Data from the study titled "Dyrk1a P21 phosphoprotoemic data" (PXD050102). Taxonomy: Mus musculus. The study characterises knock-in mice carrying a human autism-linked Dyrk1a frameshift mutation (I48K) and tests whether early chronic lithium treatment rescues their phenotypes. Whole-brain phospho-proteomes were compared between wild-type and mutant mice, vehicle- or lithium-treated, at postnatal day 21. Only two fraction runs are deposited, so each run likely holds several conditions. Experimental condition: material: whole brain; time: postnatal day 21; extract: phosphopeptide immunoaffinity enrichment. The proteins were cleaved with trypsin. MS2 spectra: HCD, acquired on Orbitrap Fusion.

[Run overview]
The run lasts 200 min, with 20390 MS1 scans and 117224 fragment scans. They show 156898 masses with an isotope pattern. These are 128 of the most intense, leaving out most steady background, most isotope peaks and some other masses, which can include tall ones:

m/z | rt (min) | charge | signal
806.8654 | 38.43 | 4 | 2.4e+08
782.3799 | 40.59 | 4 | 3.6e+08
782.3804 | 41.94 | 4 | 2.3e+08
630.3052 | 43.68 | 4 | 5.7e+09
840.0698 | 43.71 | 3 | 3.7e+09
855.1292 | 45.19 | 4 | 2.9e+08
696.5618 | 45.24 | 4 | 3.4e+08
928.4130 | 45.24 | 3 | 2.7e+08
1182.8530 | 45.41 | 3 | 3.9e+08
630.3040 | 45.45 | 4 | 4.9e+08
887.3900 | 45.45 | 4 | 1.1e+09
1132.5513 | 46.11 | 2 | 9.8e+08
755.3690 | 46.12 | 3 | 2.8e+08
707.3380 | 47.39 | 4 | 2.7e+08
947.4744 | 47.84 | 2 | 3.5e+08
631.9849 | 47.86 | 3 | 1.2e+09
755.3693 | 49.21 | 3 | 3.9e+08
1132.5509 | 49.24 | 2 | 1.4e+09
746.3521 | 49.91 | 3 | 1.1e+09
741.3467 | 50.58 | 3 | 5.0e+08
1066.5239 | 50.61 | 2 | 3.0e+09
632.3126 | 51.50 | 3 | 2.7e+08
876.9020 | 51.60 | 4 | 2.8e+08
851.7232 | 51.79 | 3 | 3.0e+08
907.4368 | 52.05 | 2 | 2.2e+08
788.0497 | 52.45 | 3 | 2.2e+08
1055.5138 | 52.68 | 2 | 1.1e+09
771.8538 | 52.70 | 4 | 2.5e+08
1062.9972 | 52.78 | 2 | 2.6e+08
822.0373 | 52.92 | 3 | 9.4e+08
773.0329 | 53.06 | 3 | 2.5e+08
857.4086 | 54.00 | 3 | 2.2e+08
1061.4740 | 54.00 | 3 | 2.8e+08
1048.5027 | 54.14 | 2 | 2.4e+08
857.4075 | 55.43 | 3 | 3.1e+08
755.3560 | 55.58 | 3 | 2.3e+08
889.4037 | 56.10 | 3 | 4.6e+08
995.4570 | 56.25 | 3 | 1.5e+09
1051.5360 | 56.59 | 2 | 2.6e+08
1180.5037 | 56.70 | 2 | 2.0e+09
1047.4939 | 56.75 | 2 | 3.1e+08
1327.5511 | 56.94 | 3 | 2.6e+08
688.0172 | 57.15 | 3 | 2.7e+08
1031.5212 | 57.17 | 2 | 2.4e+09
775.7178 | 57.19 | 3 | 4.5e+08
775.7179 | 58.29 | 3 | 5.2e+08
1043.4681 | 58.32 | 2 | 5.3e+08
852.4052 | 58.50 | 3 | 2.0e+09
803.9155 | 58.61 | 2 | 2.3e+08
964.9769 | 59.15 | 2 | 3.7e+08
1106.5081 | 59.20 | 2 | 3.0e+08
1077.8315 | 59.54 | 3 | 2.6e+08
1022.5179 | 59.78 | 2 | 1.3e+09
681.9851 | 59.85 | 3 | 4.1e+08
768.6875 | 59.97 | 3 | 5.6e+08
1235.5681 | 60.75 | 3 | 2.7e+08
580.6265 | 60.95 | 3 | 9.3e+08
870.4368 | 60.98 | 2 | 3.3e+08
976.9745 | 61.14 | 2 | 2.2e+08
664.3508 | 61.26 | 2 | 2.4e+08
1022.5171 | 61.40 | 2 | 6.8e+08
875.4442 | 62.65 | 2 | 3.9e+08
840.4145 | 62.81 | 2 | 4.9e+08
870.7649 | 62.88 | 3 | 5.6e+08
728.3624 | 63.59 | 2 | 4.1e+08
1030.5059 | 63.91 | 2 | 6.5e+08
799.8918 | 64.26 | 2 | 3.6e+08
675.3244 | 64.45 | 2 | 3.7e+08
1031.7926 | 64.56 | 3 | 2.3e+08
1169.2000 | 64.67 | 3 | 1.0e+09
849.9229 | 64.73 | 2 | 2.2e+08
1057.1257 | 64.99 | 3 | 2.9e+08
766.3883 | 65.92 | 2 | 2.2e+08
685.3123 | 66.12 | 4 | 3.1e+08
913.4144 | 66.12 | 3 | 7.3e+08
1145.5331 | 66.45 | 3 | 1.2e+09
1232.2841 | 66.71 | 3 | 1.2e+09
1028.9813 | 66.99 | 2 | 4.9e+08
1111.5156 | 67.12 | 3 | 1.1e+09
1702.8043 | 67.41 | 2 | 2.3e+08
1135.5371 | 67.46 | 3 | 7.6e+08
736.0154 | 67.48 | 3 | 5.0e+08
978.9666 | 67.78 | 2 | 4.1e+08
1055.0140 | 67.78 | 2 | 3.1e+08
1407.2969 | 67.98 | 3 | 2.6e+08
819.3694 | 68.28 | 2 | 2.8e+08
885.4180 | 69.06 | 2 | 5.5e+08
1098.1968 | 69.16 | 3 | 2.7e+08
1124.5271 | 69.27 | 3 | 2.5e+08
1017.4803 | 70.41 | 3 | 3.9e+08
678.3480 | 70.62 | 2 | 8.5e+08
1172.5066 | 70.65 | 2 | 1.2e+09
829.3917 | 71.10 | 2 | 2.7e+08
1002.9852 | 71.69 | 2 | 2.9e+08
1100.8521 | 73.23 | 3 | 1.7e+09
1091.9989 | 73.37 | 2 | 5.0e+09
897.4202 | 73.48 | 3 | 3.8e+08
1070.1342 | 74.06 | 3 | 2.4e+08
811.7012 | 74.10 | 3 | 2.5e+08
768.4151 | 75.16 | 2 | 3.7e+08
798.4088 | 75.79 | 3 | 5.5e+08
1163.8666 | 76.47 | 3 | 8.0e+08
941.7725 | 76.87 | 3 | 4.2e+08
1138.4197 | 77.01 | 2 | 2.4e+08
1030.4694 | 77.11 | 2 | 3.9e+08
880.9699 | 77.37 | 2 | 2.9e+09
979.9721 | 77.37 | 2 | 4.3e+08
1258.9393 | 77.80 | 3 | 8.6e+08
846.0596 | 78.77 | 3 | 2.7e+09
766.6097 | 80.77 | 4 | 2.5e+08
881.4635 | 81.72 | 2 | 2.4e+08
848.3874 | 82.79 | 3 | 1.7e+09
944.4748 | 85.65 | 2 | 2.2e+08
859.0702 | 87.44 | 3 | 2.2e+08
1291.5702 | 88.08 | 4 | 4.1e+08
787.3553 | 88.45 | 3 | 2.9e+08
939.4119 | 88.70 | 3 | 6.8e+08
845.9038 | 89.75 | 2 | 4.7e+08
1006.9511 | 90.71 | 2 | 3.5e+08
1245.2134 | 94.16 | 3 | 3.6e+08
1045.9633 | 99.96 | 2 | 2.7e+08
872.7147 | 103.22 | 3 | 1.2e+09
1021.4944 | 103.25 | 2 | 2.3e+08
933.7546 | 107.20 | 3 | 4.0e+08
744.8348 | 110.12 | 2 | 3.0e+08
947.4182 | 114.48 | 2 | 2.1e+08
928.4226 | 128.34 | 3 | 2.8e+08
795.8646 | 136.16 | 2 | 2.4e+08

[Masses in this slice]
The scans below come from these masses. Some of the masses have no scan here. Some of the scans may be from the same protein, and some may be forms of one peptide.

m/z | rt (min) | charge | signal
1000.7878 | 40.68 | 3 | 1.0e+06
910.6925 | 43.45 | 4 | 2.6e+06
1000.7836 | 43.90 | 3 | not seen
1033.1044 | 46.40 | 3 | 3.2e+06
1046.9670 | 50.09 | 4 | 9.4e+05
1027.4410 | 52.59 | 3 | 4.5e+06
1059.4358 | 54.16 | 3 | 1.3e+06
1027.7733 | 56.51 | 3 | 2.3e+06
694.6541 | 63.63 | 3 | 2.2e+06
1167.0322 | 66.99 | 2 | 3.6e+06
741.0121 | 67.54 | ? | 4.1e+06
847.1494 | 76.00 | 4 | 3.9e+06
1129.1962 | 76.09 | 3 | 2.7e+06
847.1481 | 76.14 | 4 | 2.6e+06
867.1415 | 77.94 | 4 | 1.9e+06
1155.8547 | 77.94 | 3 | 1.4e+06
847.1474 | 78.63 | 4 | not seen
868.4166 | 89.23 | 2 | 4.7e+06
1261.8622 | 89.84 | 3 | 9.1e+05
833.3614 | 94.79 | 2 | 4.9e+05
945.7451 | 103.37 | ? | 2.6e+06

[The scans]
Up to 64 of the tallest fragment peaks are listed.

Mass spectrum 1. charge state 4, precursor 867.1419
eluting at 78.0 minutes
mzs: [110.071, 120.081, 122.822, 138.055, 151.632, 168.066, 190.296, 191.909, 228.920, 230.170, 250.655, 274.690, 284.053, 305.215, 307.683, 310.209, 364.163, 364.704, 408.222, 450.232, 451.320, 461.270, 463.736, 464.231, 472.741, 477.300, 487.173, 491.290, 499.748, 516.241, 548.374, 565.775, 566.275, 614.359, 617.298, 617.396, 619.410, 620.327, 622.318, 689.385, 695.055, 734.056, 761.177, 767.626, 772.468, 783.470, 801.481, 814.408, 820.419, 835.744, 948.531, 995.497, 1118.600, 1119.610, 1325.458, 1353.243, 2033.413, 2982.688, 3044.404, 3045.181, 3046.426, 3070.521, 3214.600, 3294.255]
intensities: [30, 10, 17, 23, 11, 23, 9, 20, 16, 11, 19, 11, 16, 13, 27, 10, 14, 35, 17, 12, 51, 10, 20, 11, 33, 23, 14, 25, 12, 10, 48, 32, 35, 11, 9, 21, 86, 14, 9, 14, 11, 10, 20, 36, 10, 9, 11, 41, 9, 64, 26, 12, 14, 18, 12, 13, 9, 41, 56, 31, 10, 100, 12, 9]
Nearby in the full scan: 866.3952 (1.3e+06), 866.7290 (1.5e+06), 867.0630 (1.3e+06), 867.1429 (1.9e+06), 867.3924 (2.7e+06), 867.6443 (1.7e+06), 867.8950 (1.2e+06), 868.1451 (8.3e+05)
Ion assignments: 110.071 immonium H, 120.081 immonium F, 274.690 y2 2+, 305.215 intact tag, 307.683 b3 2+, 364.704 b4 2+, 408.222 b5 2+, 450.232 y5 2+, 451.320 y1, 463.736 b6-H2O 2+, 464.231 b6-NH3 2+, 472.741 b6 2+, 477.300 b2, 499.748 b7-NH3 2+, 548.374 y2, 565.775 b8 2+, 566.275 b8 2+ M+1, 614.359 b3, 617.396 y3-H3PO4, 622.318 b9 2+, 801.481 y5-H3PO4
Proposed peptides:
  [TMTpro]-TAHNSEADLEES[Phospho]FNEHELEPSS[Phospho]PK[TMTpro]	fairly high, 85%

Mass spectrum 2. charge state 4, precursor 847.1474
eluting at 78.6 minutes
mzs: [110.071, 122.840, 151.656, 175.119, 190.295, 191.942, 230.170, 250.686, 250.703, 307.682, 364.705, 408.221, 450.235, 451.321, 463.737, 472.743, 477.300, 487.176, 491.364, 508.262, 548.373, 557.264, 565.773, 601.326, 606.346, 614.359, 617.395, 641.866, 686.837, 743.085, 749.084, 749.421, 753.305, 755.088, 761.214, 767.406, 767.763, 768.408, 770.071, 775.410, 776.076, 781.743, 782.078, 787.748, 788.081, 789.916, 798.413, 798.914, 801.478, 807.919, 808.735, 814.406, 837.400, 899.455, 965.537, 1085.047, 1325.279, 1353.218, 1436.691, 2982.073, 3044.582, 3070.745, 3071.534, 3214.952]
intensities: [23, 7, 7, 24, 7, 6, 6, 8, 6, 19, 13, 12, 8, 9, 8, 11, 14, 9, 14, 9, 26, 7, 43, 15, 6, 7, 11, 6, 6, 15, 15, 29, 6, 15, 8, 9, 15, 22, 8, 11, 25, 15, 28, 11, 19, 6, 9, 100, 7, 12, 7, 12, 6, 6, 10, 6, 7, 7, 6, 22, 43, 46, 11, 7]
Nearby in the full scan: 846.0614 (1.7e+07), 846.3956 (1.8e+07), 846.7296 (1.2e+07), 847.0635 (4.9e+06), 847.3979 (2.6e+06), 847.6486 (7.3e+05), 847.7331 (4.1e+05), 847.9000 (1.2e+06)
Compared with scan 1, the neutral mass is about 79.98 Da lighter. Shared peaks include scan 1's b3 2+, b4 2+, b5 2+, b6 2+, b8 2+, y1, y2 and y5 2+.
Ion assignments: 110.071 immonium H, 307.682 b3 2+, 364.705 b4 2+, 408.221 b5 2+, 450.235 y5 2+, 451.321 y1, 463.737 b6-H2O 2+, 472.743 b6 2+, 477.300 b2, 508.262 b7 2+, 548.373 y2, 557.264 b8-NH3 2+, 565.773 b8 2+, 614.359 b3, 617.395 y3-H3PO4, 686.837 b10 2+, 798.413 b5-NH3, 801.478 y5-H3PO4, 899.455 y5
Proposed peptides:
  [TMTpro]-TAHNSEADLEESFNEHELEPSS[Phospho]PK[TMTpro]	fairly high, 90%
  [TMTpro]-TAHNSEADLEESFNEHELEPS[Phospho]SPK[TMTpro]	very low, 5%
The site of the modification is ambiguous.

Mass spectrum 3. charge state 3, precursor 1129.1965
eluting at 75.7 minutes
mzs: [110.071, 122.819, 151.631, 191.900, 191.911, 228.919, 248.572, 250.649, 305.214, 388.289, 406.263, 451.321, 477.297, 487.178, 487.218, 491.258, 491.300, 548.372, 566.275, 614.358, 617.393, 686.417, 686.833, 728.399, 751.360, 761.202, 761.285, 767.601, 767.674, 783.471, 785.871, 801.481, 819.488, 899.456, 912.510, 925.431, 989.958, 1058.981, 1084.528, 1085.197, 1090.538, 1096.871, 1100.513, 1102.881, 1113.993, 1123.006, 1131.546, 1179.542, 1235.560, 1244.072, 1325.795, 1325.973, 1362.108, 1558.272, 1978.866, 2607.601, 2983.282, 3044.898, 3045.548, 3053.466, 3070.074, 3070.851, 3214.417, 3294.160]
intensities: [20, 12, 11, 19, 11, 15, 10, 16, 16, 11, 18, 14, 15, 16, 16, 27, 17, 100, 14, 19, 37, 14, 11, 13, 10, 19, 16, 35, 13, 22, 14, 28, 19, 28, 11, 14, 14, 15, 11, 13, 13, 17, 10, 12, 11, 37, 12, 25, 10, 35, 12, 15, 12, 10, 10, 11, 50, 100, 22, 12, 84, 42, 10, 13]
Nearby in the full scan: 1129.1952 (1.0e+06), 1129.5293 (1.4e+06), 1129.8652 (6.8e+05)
The same neutral mass as scan 2, in a different charge state, but 3 min earlier. Recurring here: that scan's b2, b3, b10 2+, y1, y2 and y5.
Ion assignments: 110.071 immonium H, 305.214 intact tag, 406.263 b1, 451.321 y1, 477.297 b2, 548.372 y2, 614.358 b3, 617.393 y3-H3PO4, 686.833 b10 2+, 728.399 b4, 751.360 b11 2+, 785.871 b12-H2O 2+, 801.481 y5-H3PO4, 899.456 y5, 925.431 b14 2+, 989.958 b15 2+, 1113.993 b17-H2O 2+, 1123.006 b17 2+, 1179.542 b18 2+, 1235.560 b19-NH3 2+, 1244.072 b19 2+
Proposed peptides:
  [TMTpro]-TAHNSEADLEESFNEHELEPSS[Phospho]PK[TMTpro]	high, 98%

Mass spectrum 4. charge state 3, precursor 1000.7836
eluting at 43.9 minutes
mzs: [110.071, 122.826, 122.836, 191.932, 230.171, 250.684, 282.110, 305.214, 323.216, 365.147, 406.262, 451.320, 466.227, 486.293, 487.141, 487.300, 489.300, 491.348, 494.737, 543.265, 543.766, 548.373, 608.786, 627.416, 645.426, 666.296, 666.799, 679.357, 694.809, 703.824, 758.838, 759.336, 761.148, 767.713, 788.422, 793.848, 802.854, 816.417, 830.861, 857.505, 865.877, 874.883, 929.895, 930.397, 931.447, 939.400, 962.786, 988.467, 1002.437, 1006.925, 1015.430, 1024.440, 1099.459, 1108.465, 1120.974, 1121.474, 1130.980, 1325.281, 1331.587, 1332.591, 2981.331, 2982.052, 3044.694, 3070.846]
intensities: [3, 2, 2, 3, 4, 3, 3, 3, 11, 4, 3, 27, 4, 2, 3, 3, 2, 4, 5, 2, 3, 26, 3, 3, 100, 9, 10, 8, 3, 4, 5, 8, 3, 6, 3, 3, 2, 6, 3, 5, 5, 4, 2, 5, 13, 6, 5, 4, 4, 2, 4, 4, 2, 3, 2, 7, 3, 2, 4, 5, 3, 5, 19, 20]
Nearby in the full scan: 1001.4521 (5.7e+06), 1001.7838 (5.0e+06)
Ion assignments: 110.071 immonium H, 305.214 intact tag, 323.216 y3 2+, 406.262 b1, 451.320 y1, 548.373 y2, 627.416 y3-H2O, 645.426 y3, 679.357 b4, 788.422 a5, 816.417 b5, 857.505 y5, 929.895 b16-NH3 2+, 930.397 b16-NH3 2+ M+1
Proposed peptides:
  [TMTpro]-TGSEHNGPMDGQSGSETS[Phospho]PDPPK[TMTpro]	medium, 65%
  [TMTpro]-TGSEHNGPMDGQSGS[Phospho]ETSPDPPK[TMTpro]	very low, 10%
  [TMTpro]-TGSEHNGPMDGQSGSET[Phospho]SPDPPK[TMTpro]	very low, 10%
  [TMTpro]-TGSEHNGPMDGQS[Phospho]GSETSPDPPK[TMTpro]	very low, 5%
The site of the modification is ambiguous.

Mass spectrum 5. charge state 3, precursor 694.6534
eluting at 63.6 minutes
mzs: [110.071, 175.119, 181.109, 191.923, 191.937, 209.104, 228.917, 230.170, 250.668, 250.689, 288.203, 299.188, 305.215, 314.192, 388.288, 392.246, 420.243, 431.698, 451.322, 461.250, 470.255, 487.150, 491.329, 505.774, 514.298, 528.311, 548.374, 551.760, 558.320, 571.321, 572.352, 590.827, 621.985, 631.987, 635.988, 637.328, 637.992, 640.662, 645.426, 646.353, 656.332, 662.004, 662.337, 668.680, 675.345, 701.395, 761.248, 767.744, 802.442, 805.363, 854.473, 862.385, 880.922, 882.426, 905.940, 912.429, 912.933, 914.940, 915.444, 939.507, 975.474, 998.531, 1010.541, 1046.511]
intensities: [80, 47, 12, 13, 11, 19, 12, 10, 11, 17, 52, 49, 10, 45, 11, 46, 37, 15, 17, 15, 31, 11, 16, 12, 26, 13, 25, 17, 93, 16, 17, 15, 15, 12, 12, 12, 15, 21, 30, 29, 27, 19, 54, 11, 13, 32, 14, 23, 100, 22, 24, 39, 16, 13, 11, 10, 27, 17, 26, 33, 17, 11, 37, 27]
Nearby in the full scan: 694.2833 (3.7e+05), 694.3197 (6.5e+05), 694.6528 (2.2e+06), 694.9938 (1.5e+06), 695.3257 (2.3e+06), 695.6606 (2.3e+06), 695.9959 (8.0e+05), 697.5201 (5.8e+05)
Ion assignments: nothing assigned
Proposed peptides: unidentified

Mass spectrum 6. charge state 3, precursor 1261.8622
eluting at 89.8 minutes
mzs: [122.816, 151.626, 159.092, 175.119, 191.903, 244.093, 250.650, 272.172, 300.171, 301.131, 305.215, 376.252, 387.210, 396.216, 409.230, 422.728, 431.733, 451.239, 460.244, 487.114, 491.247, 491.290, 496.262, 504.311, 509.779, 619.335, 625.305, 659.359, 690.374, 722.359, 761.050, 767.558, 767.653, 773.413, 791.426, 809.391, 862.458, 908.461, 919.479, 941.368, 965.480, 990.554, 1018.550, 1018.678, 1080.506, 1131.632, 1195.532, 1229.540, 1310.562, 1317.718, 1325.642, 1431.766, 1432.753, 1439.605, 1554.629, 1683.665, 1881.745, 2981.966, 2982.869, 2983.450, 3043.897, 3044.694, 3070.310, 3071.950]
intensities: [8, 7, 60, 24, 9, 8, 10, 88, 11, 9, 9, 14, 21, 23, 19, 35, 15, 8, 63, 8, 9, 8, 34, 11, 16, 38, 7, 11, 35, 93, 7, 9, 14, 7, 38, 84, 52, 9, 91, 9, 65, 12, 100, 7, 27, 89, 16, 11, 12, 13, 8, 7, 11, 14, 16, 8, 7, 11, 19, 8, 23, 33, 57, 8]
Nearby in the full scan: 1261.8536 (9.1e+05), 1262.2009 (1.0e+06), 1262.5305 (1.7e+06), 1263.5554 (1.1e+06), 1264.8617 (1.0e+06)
Ion assignments: 159.092 immonium W, 175.119 y1, 244.093 internal QD, 272.172 y2, 300.171 internal LW, 301.131 internal WN, 305.215 intact tag, 376.252 b1, 409.230 y3, 496.262 y4, 504.311 b2, 619.335 b3, 625.305 y5, 690.374 b4, 722.359 y6, 773.413 b5-H2O, 791.426 b5, 809.391 y7, 862.458 b6, 908.461 y8, 919.479 b7, 941.368 y17-H3PO4 2+, 965.480 y9, 990.554 a8, 1018.550 b8, 1080.506 y10, 1131.632 b9, 1195.532 y11, 1310.562 y12, 1317.718 b10, 1431.766 b11, 1439.605 y13, 1554.629 y14, 1683.665 y15, 1881.745 y17-H3PO4
Proposed peptides:
  [TMTpro]-AQDATAGVLWNEEDT[Phospho]DEDEDDDGVSPESHPR	high, 99%

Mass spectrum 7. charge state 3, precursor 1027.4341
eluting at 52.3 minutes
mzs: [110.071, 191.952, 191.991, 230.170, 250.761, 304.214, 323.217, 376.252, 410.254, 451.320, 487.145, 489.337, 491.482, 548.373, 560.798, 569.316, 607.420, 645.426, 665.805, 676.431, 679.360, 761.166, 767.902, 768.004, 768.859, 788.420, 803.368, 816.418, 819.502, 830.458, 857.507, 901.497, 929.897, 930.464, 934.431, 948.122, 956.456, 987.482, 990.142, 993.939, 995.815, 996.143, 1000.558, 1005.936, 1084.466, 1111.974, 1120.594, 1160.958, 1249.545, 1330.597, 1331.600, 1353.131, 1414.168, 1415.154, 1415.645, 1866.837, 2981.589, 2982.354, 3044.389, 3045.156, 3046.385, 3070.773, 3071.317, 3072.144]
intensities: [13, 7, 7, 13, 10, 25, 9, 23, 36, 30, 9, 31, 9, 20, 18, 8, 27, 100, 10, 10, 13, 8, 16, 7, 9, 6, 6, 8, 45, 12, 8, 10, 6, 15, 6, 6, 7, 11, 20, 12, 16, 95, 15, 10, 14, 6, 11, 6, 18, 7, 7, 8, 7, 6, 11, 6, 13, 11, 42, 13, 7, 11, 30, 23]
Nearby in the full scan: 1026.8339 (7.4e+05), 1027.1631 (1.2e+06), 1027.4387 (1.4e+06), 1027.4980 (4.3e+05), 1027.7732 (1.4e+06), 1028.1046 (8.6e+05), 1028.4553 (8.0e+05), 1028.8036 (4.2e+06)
Ion assignments: 110.071 immonium H, 323.217 y3 2+, 451.320 y1, 548.373 y2, 645.426 y3, 665.805 b10 2+, 679.360 b4, 788.420 a5, 816.418 b5, 857.507 y5, 930.464 b6, 987.482 b7, 1330.597 b10, 1331.600 b10 M+1
Proposed peptides:
  [TMTpro]-TGSEHNGPMDGQSGS[Phospho]ETS[Phospho]PDPPK[TMTpro]	very low, 25%
  [TMTpro]-TGSEHNGPMDGQS[Phospho]GSETS[Phospho]PDPPK[TMTpro]	very low, 25%
  [TMTpro]-TGSEHNGPMDGQSGSET[Phospho]S[Phospho]PDPPK[TMTpro]	very low, 15%
  [TMTpro]-TGSEHNGPMDGQSGS[Phospho]ET[Phospho]SPDPPK[TMTpro]	very low, 5%
The site of the modification is ambiguous.

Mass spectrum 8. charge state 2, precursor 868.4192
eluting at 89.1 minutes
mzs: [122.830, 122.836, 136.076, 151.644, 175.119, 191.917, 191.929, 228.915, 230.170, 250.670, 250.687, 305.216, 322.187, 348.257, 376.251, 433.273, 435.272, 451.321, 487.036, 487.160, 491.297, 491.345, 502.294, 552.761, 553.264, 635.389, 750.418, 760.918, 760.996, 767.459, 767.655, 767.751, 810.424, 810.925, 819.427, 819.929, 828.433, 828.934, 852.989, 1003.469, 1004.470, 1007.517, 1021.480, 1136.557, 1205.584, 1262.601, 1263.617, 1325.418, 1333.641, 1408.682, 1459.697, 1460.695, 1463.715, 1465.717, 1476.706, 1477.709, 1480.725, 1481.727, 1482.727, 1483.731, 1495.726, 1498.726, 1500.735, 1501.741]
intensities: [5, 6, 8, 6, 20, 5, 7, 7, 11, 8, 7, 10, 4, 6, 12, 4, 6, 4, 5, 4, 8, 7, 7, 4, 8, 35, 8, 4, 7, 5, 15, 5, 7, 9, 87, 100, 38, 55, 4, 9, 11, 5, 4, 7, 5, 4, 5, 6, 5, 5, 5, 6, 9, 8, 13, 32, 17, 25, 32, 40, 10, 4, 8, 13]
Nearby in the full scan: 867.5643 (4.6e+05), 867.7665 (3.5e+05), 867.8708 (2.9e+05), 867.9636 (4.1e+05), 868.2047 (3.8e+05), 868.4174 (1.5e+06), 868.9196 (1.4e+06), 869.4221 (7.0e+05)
Ion assignments: 175.119 y1, 305.216 intact tag, 322.187 y2, 348.257 a1, 376.251 b1, 433.273 b2, 435.272 y3, 502.294 b3-H3PO4, 635.389 y5, 750.418 y6, 819.427 prec-H3PO4 2+, 819.929 prec-H3PO4 2+ M+1, 1003.469 b7-H3PO4, 1004.470 b7-H3PO4 M+1, 1007.517 y8, 1136.557 y9, 1205.584 y10-H3PO4, 1262.601 y11-H3PO4
Proposed peptides:
  [TMTpro]-AGS[Phospho]EQEDTVLFR	high, 99%

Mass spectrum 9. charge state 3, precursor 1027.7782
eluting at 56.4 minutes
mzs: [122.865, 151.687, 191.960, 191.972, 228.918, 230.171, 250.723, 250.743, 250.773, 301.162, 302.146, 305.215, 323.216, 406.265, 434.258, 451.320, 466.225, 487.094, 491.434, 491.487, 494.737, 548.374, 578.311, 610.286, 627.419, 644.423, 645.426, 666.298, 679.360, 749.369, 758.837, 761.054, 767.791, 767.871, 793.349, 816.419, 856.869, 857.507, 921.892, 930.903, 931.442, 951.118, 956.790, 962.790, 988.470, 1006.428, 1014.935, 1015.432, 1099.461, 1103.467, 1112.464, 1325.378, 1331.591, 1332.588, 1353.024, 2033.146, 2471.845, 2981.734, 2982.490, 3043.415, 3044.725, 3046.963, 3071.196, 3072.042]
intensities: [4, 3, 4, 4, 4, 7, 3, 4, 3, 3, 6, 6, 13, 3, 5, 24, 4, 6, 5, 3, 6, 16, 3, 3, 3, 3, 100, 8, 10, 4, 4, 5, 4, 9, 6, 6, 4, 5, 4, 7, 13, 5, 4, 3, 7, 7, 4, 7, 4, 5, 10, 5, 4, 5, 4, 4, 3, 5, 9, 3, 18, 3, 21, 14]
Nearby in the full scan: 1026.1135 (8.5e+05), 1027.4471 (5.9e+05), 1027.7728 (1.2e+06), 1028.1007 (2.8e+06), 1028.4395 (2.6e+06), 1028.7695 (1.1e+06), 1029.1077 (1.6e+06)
Ion assignments: 305.215 intact tag, 323.216 y3 2+, 406.265 b1, 451.320 y1, 466.225 b6 2+, 494.737 b7 2+, 548.374 y2, 627.419 y3-H2O, 645.426 y3, 666.298 b10 2+, 679.360 b4, 758.837 b12 2+, 793.349 b13-H3PO4 2+, 816.419 b5, 857.507 y5, 931.442 b6, 988.470 b7, 1331.591 b10, 1332.588 b10 M+1
Proposed peptides:
  [TMTpro]-TGSEHN[Deamidated]GPMDGQS[Phospho]GS[Phospho]ETSPDPPK[TMTpro]	fairly high, 90%

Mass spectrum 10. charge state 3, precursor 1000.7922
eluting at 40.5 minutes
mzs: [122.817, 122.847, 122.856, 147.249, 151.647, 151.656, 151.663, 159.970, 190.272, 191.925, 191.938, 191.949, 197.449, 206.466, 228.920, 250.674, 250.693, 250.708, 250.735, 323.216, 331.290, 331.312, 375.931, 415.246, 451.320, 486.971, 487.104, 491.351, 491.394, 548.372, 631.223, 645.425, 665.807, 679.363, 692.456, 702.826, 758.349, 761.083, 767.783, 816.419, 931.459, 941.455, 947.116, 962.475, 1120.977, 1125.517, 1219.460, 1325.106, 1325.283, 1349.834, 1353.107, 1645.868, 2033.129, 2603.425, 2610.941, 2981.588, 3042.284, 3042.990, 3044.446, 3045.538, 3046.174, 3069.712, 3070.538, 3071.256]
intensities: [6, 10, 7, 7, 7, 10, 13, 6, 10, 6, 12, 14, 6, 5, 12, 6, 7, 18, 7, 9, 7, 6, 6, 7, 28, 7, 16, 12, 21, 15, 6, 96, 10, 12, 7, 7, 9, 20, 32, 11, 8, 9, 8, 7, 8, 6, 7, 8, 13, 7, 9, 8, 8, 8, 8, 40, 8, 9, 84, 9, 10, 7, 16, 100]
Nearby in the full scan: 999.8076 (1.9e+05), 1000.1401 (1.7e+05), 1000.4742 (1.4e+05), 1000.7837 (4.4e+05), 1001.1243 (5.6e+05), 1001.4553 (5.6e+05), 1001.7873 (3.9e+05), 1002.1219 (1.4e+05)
Compared with scan 9, this peptide measures about 80.96 Da lighter. The peaks in common include scan 9's b4, b5, y1, y2, y3 and y3 2+.
Ion assignments: 323.216 y3 2+, 451.320 y1, 548.372 y2, 645.425 y3, 665.807 b10 2+, 679.363 b4, 758.349 b12 2+, 816.419 b5, 1120.977 b19 2+
Proposed peptides:
  [TMTpro]-TGSEHNGPMDGQSGSETS[Phospho]PDPPK[TMTpro]	low, 55%
  [TMTpro]-TGSEHNGPMDGQSGS[Phospho]ETSPDPPK[TMTpro]	very low, 15%
  [TMTpro]-TGSEHNGPMDGQSGSET[Phospho]SPDPPK[TMTpro]	very low, 10%
  [TMTpro]-TGSEHNGPMDGQS[Phospho]GSETSPDPPK[TMTpro]	very low, 10%
The site of the modification is ambiguous.

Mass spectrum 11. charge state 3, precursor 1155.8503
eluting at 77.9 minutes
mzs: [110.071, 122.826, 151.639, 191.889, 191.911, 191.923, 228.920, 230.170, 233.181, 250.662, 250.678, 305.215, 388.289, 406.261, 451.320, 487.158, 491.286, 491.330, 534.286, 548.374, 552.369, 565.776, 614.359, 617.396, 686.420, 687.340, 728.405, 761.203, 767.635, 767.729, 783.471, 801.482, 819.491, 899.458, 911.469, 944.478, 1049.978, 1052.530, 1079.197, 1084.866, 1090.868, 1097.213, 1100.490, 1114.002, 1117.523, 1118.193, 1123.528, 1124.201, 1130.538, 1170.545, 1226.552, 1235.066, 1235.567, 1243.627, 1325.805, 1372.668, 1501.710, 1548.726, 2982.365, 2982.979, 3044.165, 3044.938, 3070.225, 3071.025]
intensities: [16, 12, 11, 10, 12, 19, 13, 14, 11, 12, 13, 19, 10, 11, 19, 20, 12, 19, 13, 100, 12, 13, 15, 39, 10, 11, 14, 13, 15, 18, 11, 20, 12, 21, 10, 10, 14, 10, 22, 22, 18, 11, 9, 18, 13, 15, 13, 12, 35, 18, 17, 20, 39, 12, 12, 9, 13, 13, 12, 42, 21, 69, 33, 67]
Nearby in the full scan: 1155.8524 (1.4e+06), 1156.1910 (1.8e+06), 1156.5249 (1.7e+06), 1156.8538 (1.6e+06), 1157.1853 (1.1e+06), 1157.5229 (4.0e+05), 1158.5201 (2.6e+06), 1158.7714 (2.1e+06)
The same neutral mass as scan 1, at another charge and at about the same time. Recurring here: that scan's b3, b8 2+, y1 and y2.
Ion assignments: 110.071 immonium H, 305.215 intact tag, 406.261 b1, 451.320 y1, 548.374 y2, 565.776 b8 2+, 614.359 b3, 617.396 y3-H3PO4, 728.405 b4, 801.482 y5-H3PO4, 899.458 y5, 944.478 b6, 1114.002 b17-H3PO4 2+, 1130.538 b8, 1170.545 b18-H3PO4 2+, 1235.066 b19-H3PO4 2+, 1235.567 b19-H3PO4 2+ M+1, 1243.627 b9, 1372.668 b10, 1501.710 b11
Proposed peptides:
  [TMTpro]-TAHNSEADLEES[Phospho]FNEHELEPSS[Phospho]PK[TMTpro]	high, 98%

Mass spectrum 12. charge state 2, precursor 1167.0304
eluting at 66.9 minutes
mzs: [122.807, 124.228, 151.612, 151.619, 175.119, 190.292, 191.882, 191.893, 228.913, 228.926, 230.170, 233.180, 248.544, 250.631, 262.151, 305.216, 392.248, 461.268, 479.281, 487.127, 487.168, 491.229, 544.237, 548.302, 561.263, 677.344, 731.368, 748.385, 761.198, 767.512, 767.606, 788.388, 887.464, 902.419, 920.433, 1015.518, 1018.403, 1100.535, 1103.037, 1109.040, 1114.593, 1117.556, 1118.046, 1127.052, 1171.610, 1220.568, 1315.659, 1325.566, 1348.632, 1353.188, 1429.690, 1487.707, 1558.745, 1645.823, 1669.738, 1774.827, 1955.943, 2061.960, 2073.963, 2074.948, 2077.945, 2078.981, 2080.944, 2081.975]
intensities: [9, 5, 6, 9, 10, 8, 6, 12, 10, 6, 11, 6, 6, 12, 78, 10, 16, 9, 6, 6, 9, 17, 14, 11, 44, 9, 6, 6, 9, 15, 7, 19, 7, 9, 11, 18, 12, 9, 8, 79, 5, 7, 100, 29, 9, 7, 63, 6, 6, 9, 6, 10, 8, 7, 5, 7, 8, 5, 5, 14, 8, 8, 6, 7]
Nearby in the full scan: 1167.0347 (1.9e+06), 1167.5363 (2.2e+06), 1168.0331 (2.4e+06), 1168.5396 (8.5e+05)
Ion assignments: 175.119 y1, 262.151 y2, 305.216 intact tag, 392.248 b1, 461.268 b2-H2O, 479.281 b2, 544.237 y5-NH3, 548.302 b3-H3PO4, 561.263 y5, 677.344 b4-H3PO4, 731.368 y7, 748.385 b5-H3PO4, 788.388 y8, 887.464 y9, 920.433 b7-H3PO4, 1015.518 y11, 1018.403 b7, 1114.593 y12, 1118.046 prec-H3PO4 2+, 1171.610 y13, 1220.568 b11-H3PO4, 1315.659 y15, 1348.632 b13-H3PO4, 1487.707 y17, 1558.745 y18
Proposed peptides:
  [TMTpro]-SSS[Phospho]EAGDGSGVGAVGGIPSDSR	medium, 75%
  [TMTpro]-SS[Phospho]SEAGDGSGVGAVGGIPSDSR	very low, 25%
The site of the modification is ambiguous.

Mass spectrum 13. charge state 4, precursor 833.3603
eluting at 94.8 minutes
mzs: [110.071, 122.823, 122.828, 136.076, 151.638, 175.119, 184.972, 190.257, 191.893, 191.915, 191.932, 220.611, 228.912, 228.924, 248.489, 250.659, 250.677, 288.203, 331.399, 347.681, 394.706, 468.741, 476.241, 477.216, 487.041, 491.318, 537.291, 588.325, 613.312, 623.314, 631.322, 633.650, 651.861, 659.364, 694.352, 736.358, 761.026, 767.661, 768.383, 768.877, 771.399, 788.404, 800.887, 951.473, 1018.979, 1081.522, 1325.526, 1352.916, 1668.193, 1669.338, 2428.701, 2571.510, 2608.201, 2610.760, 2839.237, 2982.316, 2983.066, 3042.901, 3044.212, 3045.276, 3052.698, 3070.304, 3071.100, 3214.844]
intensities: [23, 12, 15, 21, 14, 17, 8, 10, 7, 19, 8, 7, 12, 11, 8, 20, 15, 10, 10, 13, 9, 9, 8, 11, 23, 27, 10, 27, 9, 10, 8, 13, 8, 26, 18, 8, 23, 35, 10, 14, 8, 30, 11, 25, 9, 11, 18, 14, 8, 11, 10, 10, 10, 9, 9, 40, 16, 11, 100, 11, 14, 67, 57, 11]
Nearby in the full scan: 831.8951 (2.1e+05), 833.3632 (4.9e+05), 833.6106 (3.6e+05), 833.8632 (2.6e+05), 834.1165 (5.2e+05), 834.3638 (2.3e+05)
Ion assignments: 110.071 immonium H, 136.076 immonium Y, 175.119 y1, 288.203 y2, 394.706 y6 2+, 476.241 y7 2+, 588.325 y4, 623.314 b3, 659.364 y5, 694.352 b4, 736.358 b11-H3PO4 2+, 788.404 y6, 800.887 b12-H3PO4 2+, 951.473 y7
Proposed peptides:
  [TMTpro]-M[Oxidation]GNAIESEHLS[Phospho]ELT[Phospho]EEEYEAHYIR	low, 50%
  [TMTpro]-M[Oxidation]GNAIES[Phospho]EHLSELT[Phospho]EEEYEAHYIR	very low, 35%
The site of the modification is ambiguous.

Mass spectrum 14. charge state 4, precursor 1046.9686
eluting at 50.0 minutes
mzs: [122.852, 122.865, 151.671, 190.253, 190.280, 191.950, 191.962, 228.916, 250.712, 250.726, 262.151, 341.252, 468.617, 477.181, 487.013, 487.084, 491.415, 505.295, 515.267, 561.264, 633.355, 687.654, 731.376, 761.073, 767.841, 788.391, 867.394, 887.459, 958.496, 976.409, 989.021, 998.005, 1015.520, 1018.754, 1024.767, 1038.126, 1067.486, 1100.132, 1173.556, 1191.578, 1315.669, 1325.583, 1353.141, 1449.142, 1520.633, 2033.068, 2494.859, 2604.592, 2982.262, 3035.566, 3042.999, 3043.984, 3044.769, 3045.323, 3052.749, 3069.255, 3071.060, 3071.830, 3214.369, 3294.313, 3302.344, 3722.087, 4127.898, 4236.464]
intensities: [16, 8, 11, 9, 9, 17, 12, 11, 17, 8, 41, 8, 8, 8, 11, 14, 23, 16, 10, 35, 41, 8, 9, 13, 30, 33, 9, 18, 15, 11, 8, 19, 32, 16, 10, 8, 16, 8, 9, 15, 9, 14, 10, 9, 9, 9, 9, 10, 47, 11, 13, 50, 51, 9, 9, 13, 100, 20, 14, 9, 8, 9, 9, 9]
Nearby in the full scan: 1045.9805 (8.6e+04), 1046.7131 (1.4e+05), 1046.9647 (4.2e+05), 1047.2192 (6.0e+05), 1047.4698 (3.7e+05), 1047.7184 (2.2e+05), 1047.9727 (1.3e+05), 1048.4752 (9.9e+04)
Ion assignments: 262.151 y2, 505.295 b2, 561.264 y5, 633.355 b3, 731.376 y7, 788.391 y8, 867.394 b13 2+, 887.459 y9, 958.496 y10, 1015.520 y11, 1315.669 y15
Proposed peptides:
  [TMTpro]-AEQPT[Phospho]ESGSPEVHC[Carbamidomethyl]GERSSSEAGDGSGVGAVGGIPSDSR at M+1	low, 40%
  [TMTpro]-AEQPTESGSPEVHC[Carbamidomethyl]GERSSS[Phospho]EAGDGSGVGAVGGIPSDSR at M+1	very low, 10%
  [TMTpro]-AEQPTESGSPEVHC[Carbamidomethyl]GERS[Phospho]SSEAGDGSGVGAVGGIPSDSR at M+1	very low, 10%
  [TMTpro]-AEQPTESGSPEVHC[Carbamidomethyl]GERSS[Phospho]SEAGDGSGVGAVGGIPSDSR at M+1	very low, 10%
The site of the modification is ambiguous.

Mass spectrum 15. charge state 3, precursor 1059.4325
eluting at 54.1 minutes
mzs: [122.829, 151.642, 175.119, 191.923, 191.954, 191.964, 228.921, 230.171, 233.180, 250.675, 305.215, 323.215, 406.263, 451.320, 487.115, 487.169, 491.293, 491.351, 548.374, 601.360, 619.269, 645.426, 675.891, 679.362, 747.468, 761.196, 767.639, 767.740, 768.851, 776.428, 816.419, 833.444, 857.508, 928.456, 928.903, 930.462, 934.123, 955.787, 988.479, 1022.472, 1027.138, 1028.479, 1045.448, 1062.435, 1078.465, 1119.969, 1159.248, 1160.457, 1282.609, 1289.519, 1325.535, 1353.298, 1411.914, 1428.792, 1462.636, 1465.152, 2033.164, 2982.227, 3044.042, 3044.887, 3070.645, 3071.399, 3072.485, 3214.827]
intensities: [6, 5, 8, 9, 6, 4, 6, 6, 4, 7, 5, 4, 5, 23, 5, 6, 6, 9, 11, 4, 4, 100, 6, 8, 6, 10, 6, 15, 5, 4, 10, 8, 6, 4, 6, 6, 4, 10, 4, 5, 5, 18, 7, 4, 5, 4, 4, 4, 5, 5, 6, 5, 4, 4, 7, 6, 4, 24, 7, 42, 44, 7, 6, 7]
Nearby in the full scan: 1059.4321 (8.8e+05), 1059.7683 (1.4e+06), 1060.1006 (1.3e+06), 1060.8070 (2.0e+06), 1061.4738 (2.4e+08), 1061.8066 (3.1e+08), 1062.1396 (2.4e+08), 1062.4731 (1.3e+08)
Ion assignments: 305.215 intact tag, 323.215 y3 2+, 406.263 b1, 451.320 y1, 548.374 y2, 645.426 y3, 679.362 b4, 816.419 b5, 857.508 y5, 930.462 b6, 1282.609 b10-CH4SO
Proposed peptides:
  [TMTpro]-TGSEHNGPM[Oxidation]DGQS[Phospho]GS[Phospho]ETS[Phospho]PDPPK[TMTpro]	very low, 30%
  [TMTpro]-TGSEHNGPM[Oxidation]DGQSGS[Phospho]ET[Phospho]S[Phospho]PDPPK[TMTpro]	very low, 25%
  [TMTpro]-TGSEHNGPM[Oxidation]DGQS[Phospho]GSET[Phospho]S[Phospho]PDPPK[TMTpro]	very low, 25%
  [TMTpro]-TGSEHNGPM[Oxidation]DGQS[Phospho]GS[Phospho]ET[Phospho]SPDPPK[TMTpro]	very low, 10%
The site of the modification is ambiguous.

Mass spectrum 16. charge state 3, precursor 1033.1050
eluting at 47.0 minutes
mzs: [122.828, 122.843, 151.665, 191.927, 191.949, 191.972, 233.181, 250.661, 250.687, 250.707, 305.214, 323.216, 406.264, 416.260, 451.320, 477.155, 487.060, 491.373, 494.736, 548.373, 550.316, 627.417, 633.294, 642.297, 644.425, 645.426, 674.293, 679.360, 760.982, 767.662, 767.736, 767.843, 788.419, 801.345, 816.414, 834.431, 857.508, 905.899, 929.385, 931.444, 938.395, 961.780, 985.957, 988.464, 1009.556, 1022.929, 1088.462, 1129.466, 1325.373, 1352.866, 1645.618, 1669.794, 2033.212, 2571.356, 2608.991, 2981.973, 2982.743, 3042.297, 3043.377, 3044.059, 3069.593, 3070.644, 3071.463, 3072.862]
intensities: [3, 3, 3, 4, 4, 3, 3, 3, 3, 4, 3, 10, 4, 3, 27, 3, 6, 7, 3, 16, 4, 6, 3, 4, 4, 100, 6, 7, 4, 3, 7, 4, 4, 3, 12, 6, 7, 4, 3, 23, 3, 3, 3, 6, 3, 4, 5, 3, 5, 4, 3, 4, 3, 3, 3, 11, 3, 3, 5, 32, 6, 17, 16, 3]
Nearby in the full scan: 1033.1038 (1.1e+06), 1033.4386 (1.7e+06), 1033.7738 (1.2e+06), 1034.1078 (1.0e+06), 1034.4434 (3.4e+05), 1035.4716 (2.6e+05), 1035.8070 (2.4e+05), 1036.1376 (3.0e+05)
Compared with scan 9, the neutral mass is about 15.98 Da heavier. Shared peaks include that scan's b6, b7, b7 2+, y1, y2, y3, y3 2+ and y5. Shifted by that mass, divided by the ion's charge: scan 9's b10 2+ to 674.293.
Ion assignments: 305.214 intact tag, 323.216 y3 2+, 406.264 b1, 451.320 y1, 494.736 b7 2+, 548.373 y2, 550.316 b3, 627.417 y3-H2O, 645.426 y3, 674.293 b10 2+, 679.360 b4, 788.419 a5, 801.345 b13-H3PO4 2+, 816.414 b5, 857.508 y5, 931.444 b6, 988.464 b7
Proposed peptides:
  [TMTpro]-TGSEHN[Deamidated]GPM[Oxidation]DGQS[Phospho]GS[Phospho]ETSPDPPK[TMTpro]	fairly high, 90%

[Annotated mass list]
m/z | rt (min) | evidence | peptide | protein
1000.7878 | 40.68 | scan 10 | [TMTpro]-TGSEHNGPMDGQSGSETS[Phospho]PDPPK[TMTpro] (site uncertain) | Hspa4l
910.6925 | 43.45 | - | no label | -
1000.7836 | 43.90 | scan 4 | [TMTpro]-TGSEHNGPMDGQSGSETS[Phospho]PDPPK[TMTpro] (site uncertain) | Hspa4l
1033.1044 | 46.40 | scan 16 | [TMTpro]-TGSEHN[Deamidated]GPM[Oxidation]DGQS[Phospho]GS[Phospho]ETSPDPPK[TMTpro] | Hspa4l
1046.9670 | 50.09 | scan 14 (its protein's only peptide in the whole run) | [TMTpro]-AEQPT[Phospho]ESGSPEVHC[Carbamidomethyl]GERSSSEAGDGSGVGAVGGIPSDSR at M+1 (only a guess) | Tyro3, if the peptide is right (rests on one peptide)
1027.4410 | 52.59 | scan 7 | [TMTpro]-TGSEHNGPMDGQSGS[Phospho]ETS[Phospho]PDPPK[TMTpro] (only a guess) | Hspa4l, if the peptide is right
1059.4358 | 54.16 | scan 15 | [TMTpro]-TGSEHNGPM[Oxidation]DGQS[Phospho]GS[Phospho]ETS[Phospho]PDPPK[TMTpro] (site uncertain) | Hspa4l
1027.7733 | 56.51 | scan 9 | [TMTpro]-TGSEHN[Deamidated]GPMDGQS[Phospho]GS[Phospho]ETSPDPPK[TMTpro] | Hspa4l
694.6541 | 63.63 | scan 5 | no label | -
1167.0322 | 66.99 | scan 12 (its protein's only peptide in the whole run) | [TMTpro]-SSS[Phospho]EAGDGSGVGAVGGIPSDSR (site uncertain) | Tyro3 (rests on one peptide)
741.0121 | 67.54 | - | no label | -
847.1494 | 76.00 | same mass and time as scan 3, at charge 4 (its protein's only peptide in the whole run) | [TMTpro]-TAHNSEADLEESFNEHELEPSS[Phospho]PK[TMTpro] | Phf6 (rests on one peptide)
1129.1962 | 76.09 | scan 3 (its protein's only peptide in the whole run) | [TMTpro]-TAHNSEADLEESFNEHELEPSS[Phospho]PK[TMTpro] | Phf6 (rests on one peptide)
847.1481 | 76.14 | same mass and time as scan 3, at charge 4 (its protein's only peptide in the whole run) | [TMTpro]-TAHNSEADLEESFNEHELEPSS[Phospho]PK[TMTpro] | Phf6 (rests on one peptide)
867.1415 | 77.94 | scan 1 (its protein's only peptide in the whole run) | [TMTpro]-TAHNSEADLEES[Phospho]FNEHELEPSS[Phospho]PK[TMTpro] | Phf6 (rests on one peptide)
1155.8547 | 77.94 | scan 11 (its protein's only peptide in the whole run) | [TMTpro]-TAHNSEADLEES[Phospho]FNEHELEPSS[Phospho]PK[TMTpro] | Phf6 (rests on one peptide)
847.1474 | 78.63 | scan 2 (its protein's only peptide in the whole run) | [TMTpro]-TAHNSEADLEESFNEHELEPSS[Phospho]PK[TMTpro] (site uncertain) | Phf6 (rests on one peptide)
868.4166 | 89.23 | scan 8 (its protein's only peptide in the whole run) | [TMTpro]-AGS[Phospho]EQEDTVLFR | Smn1 (rests on one peptide)
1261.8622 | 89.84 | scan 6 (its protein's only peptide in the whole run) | [TMTpro]-AQDATAGVLWNEEDT[Phospho]DEDEDDDGVSPESHPR | Nop2 (rests on one peptide)
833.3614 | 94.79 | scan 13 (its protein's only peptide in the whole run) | [TMTpro]-M[Oxidation]GNAIESEHLS[Phospho]ELT[Phospho]EEEYEAHYIR (site uncertain) | Slc9a8 (rests on one peptide)
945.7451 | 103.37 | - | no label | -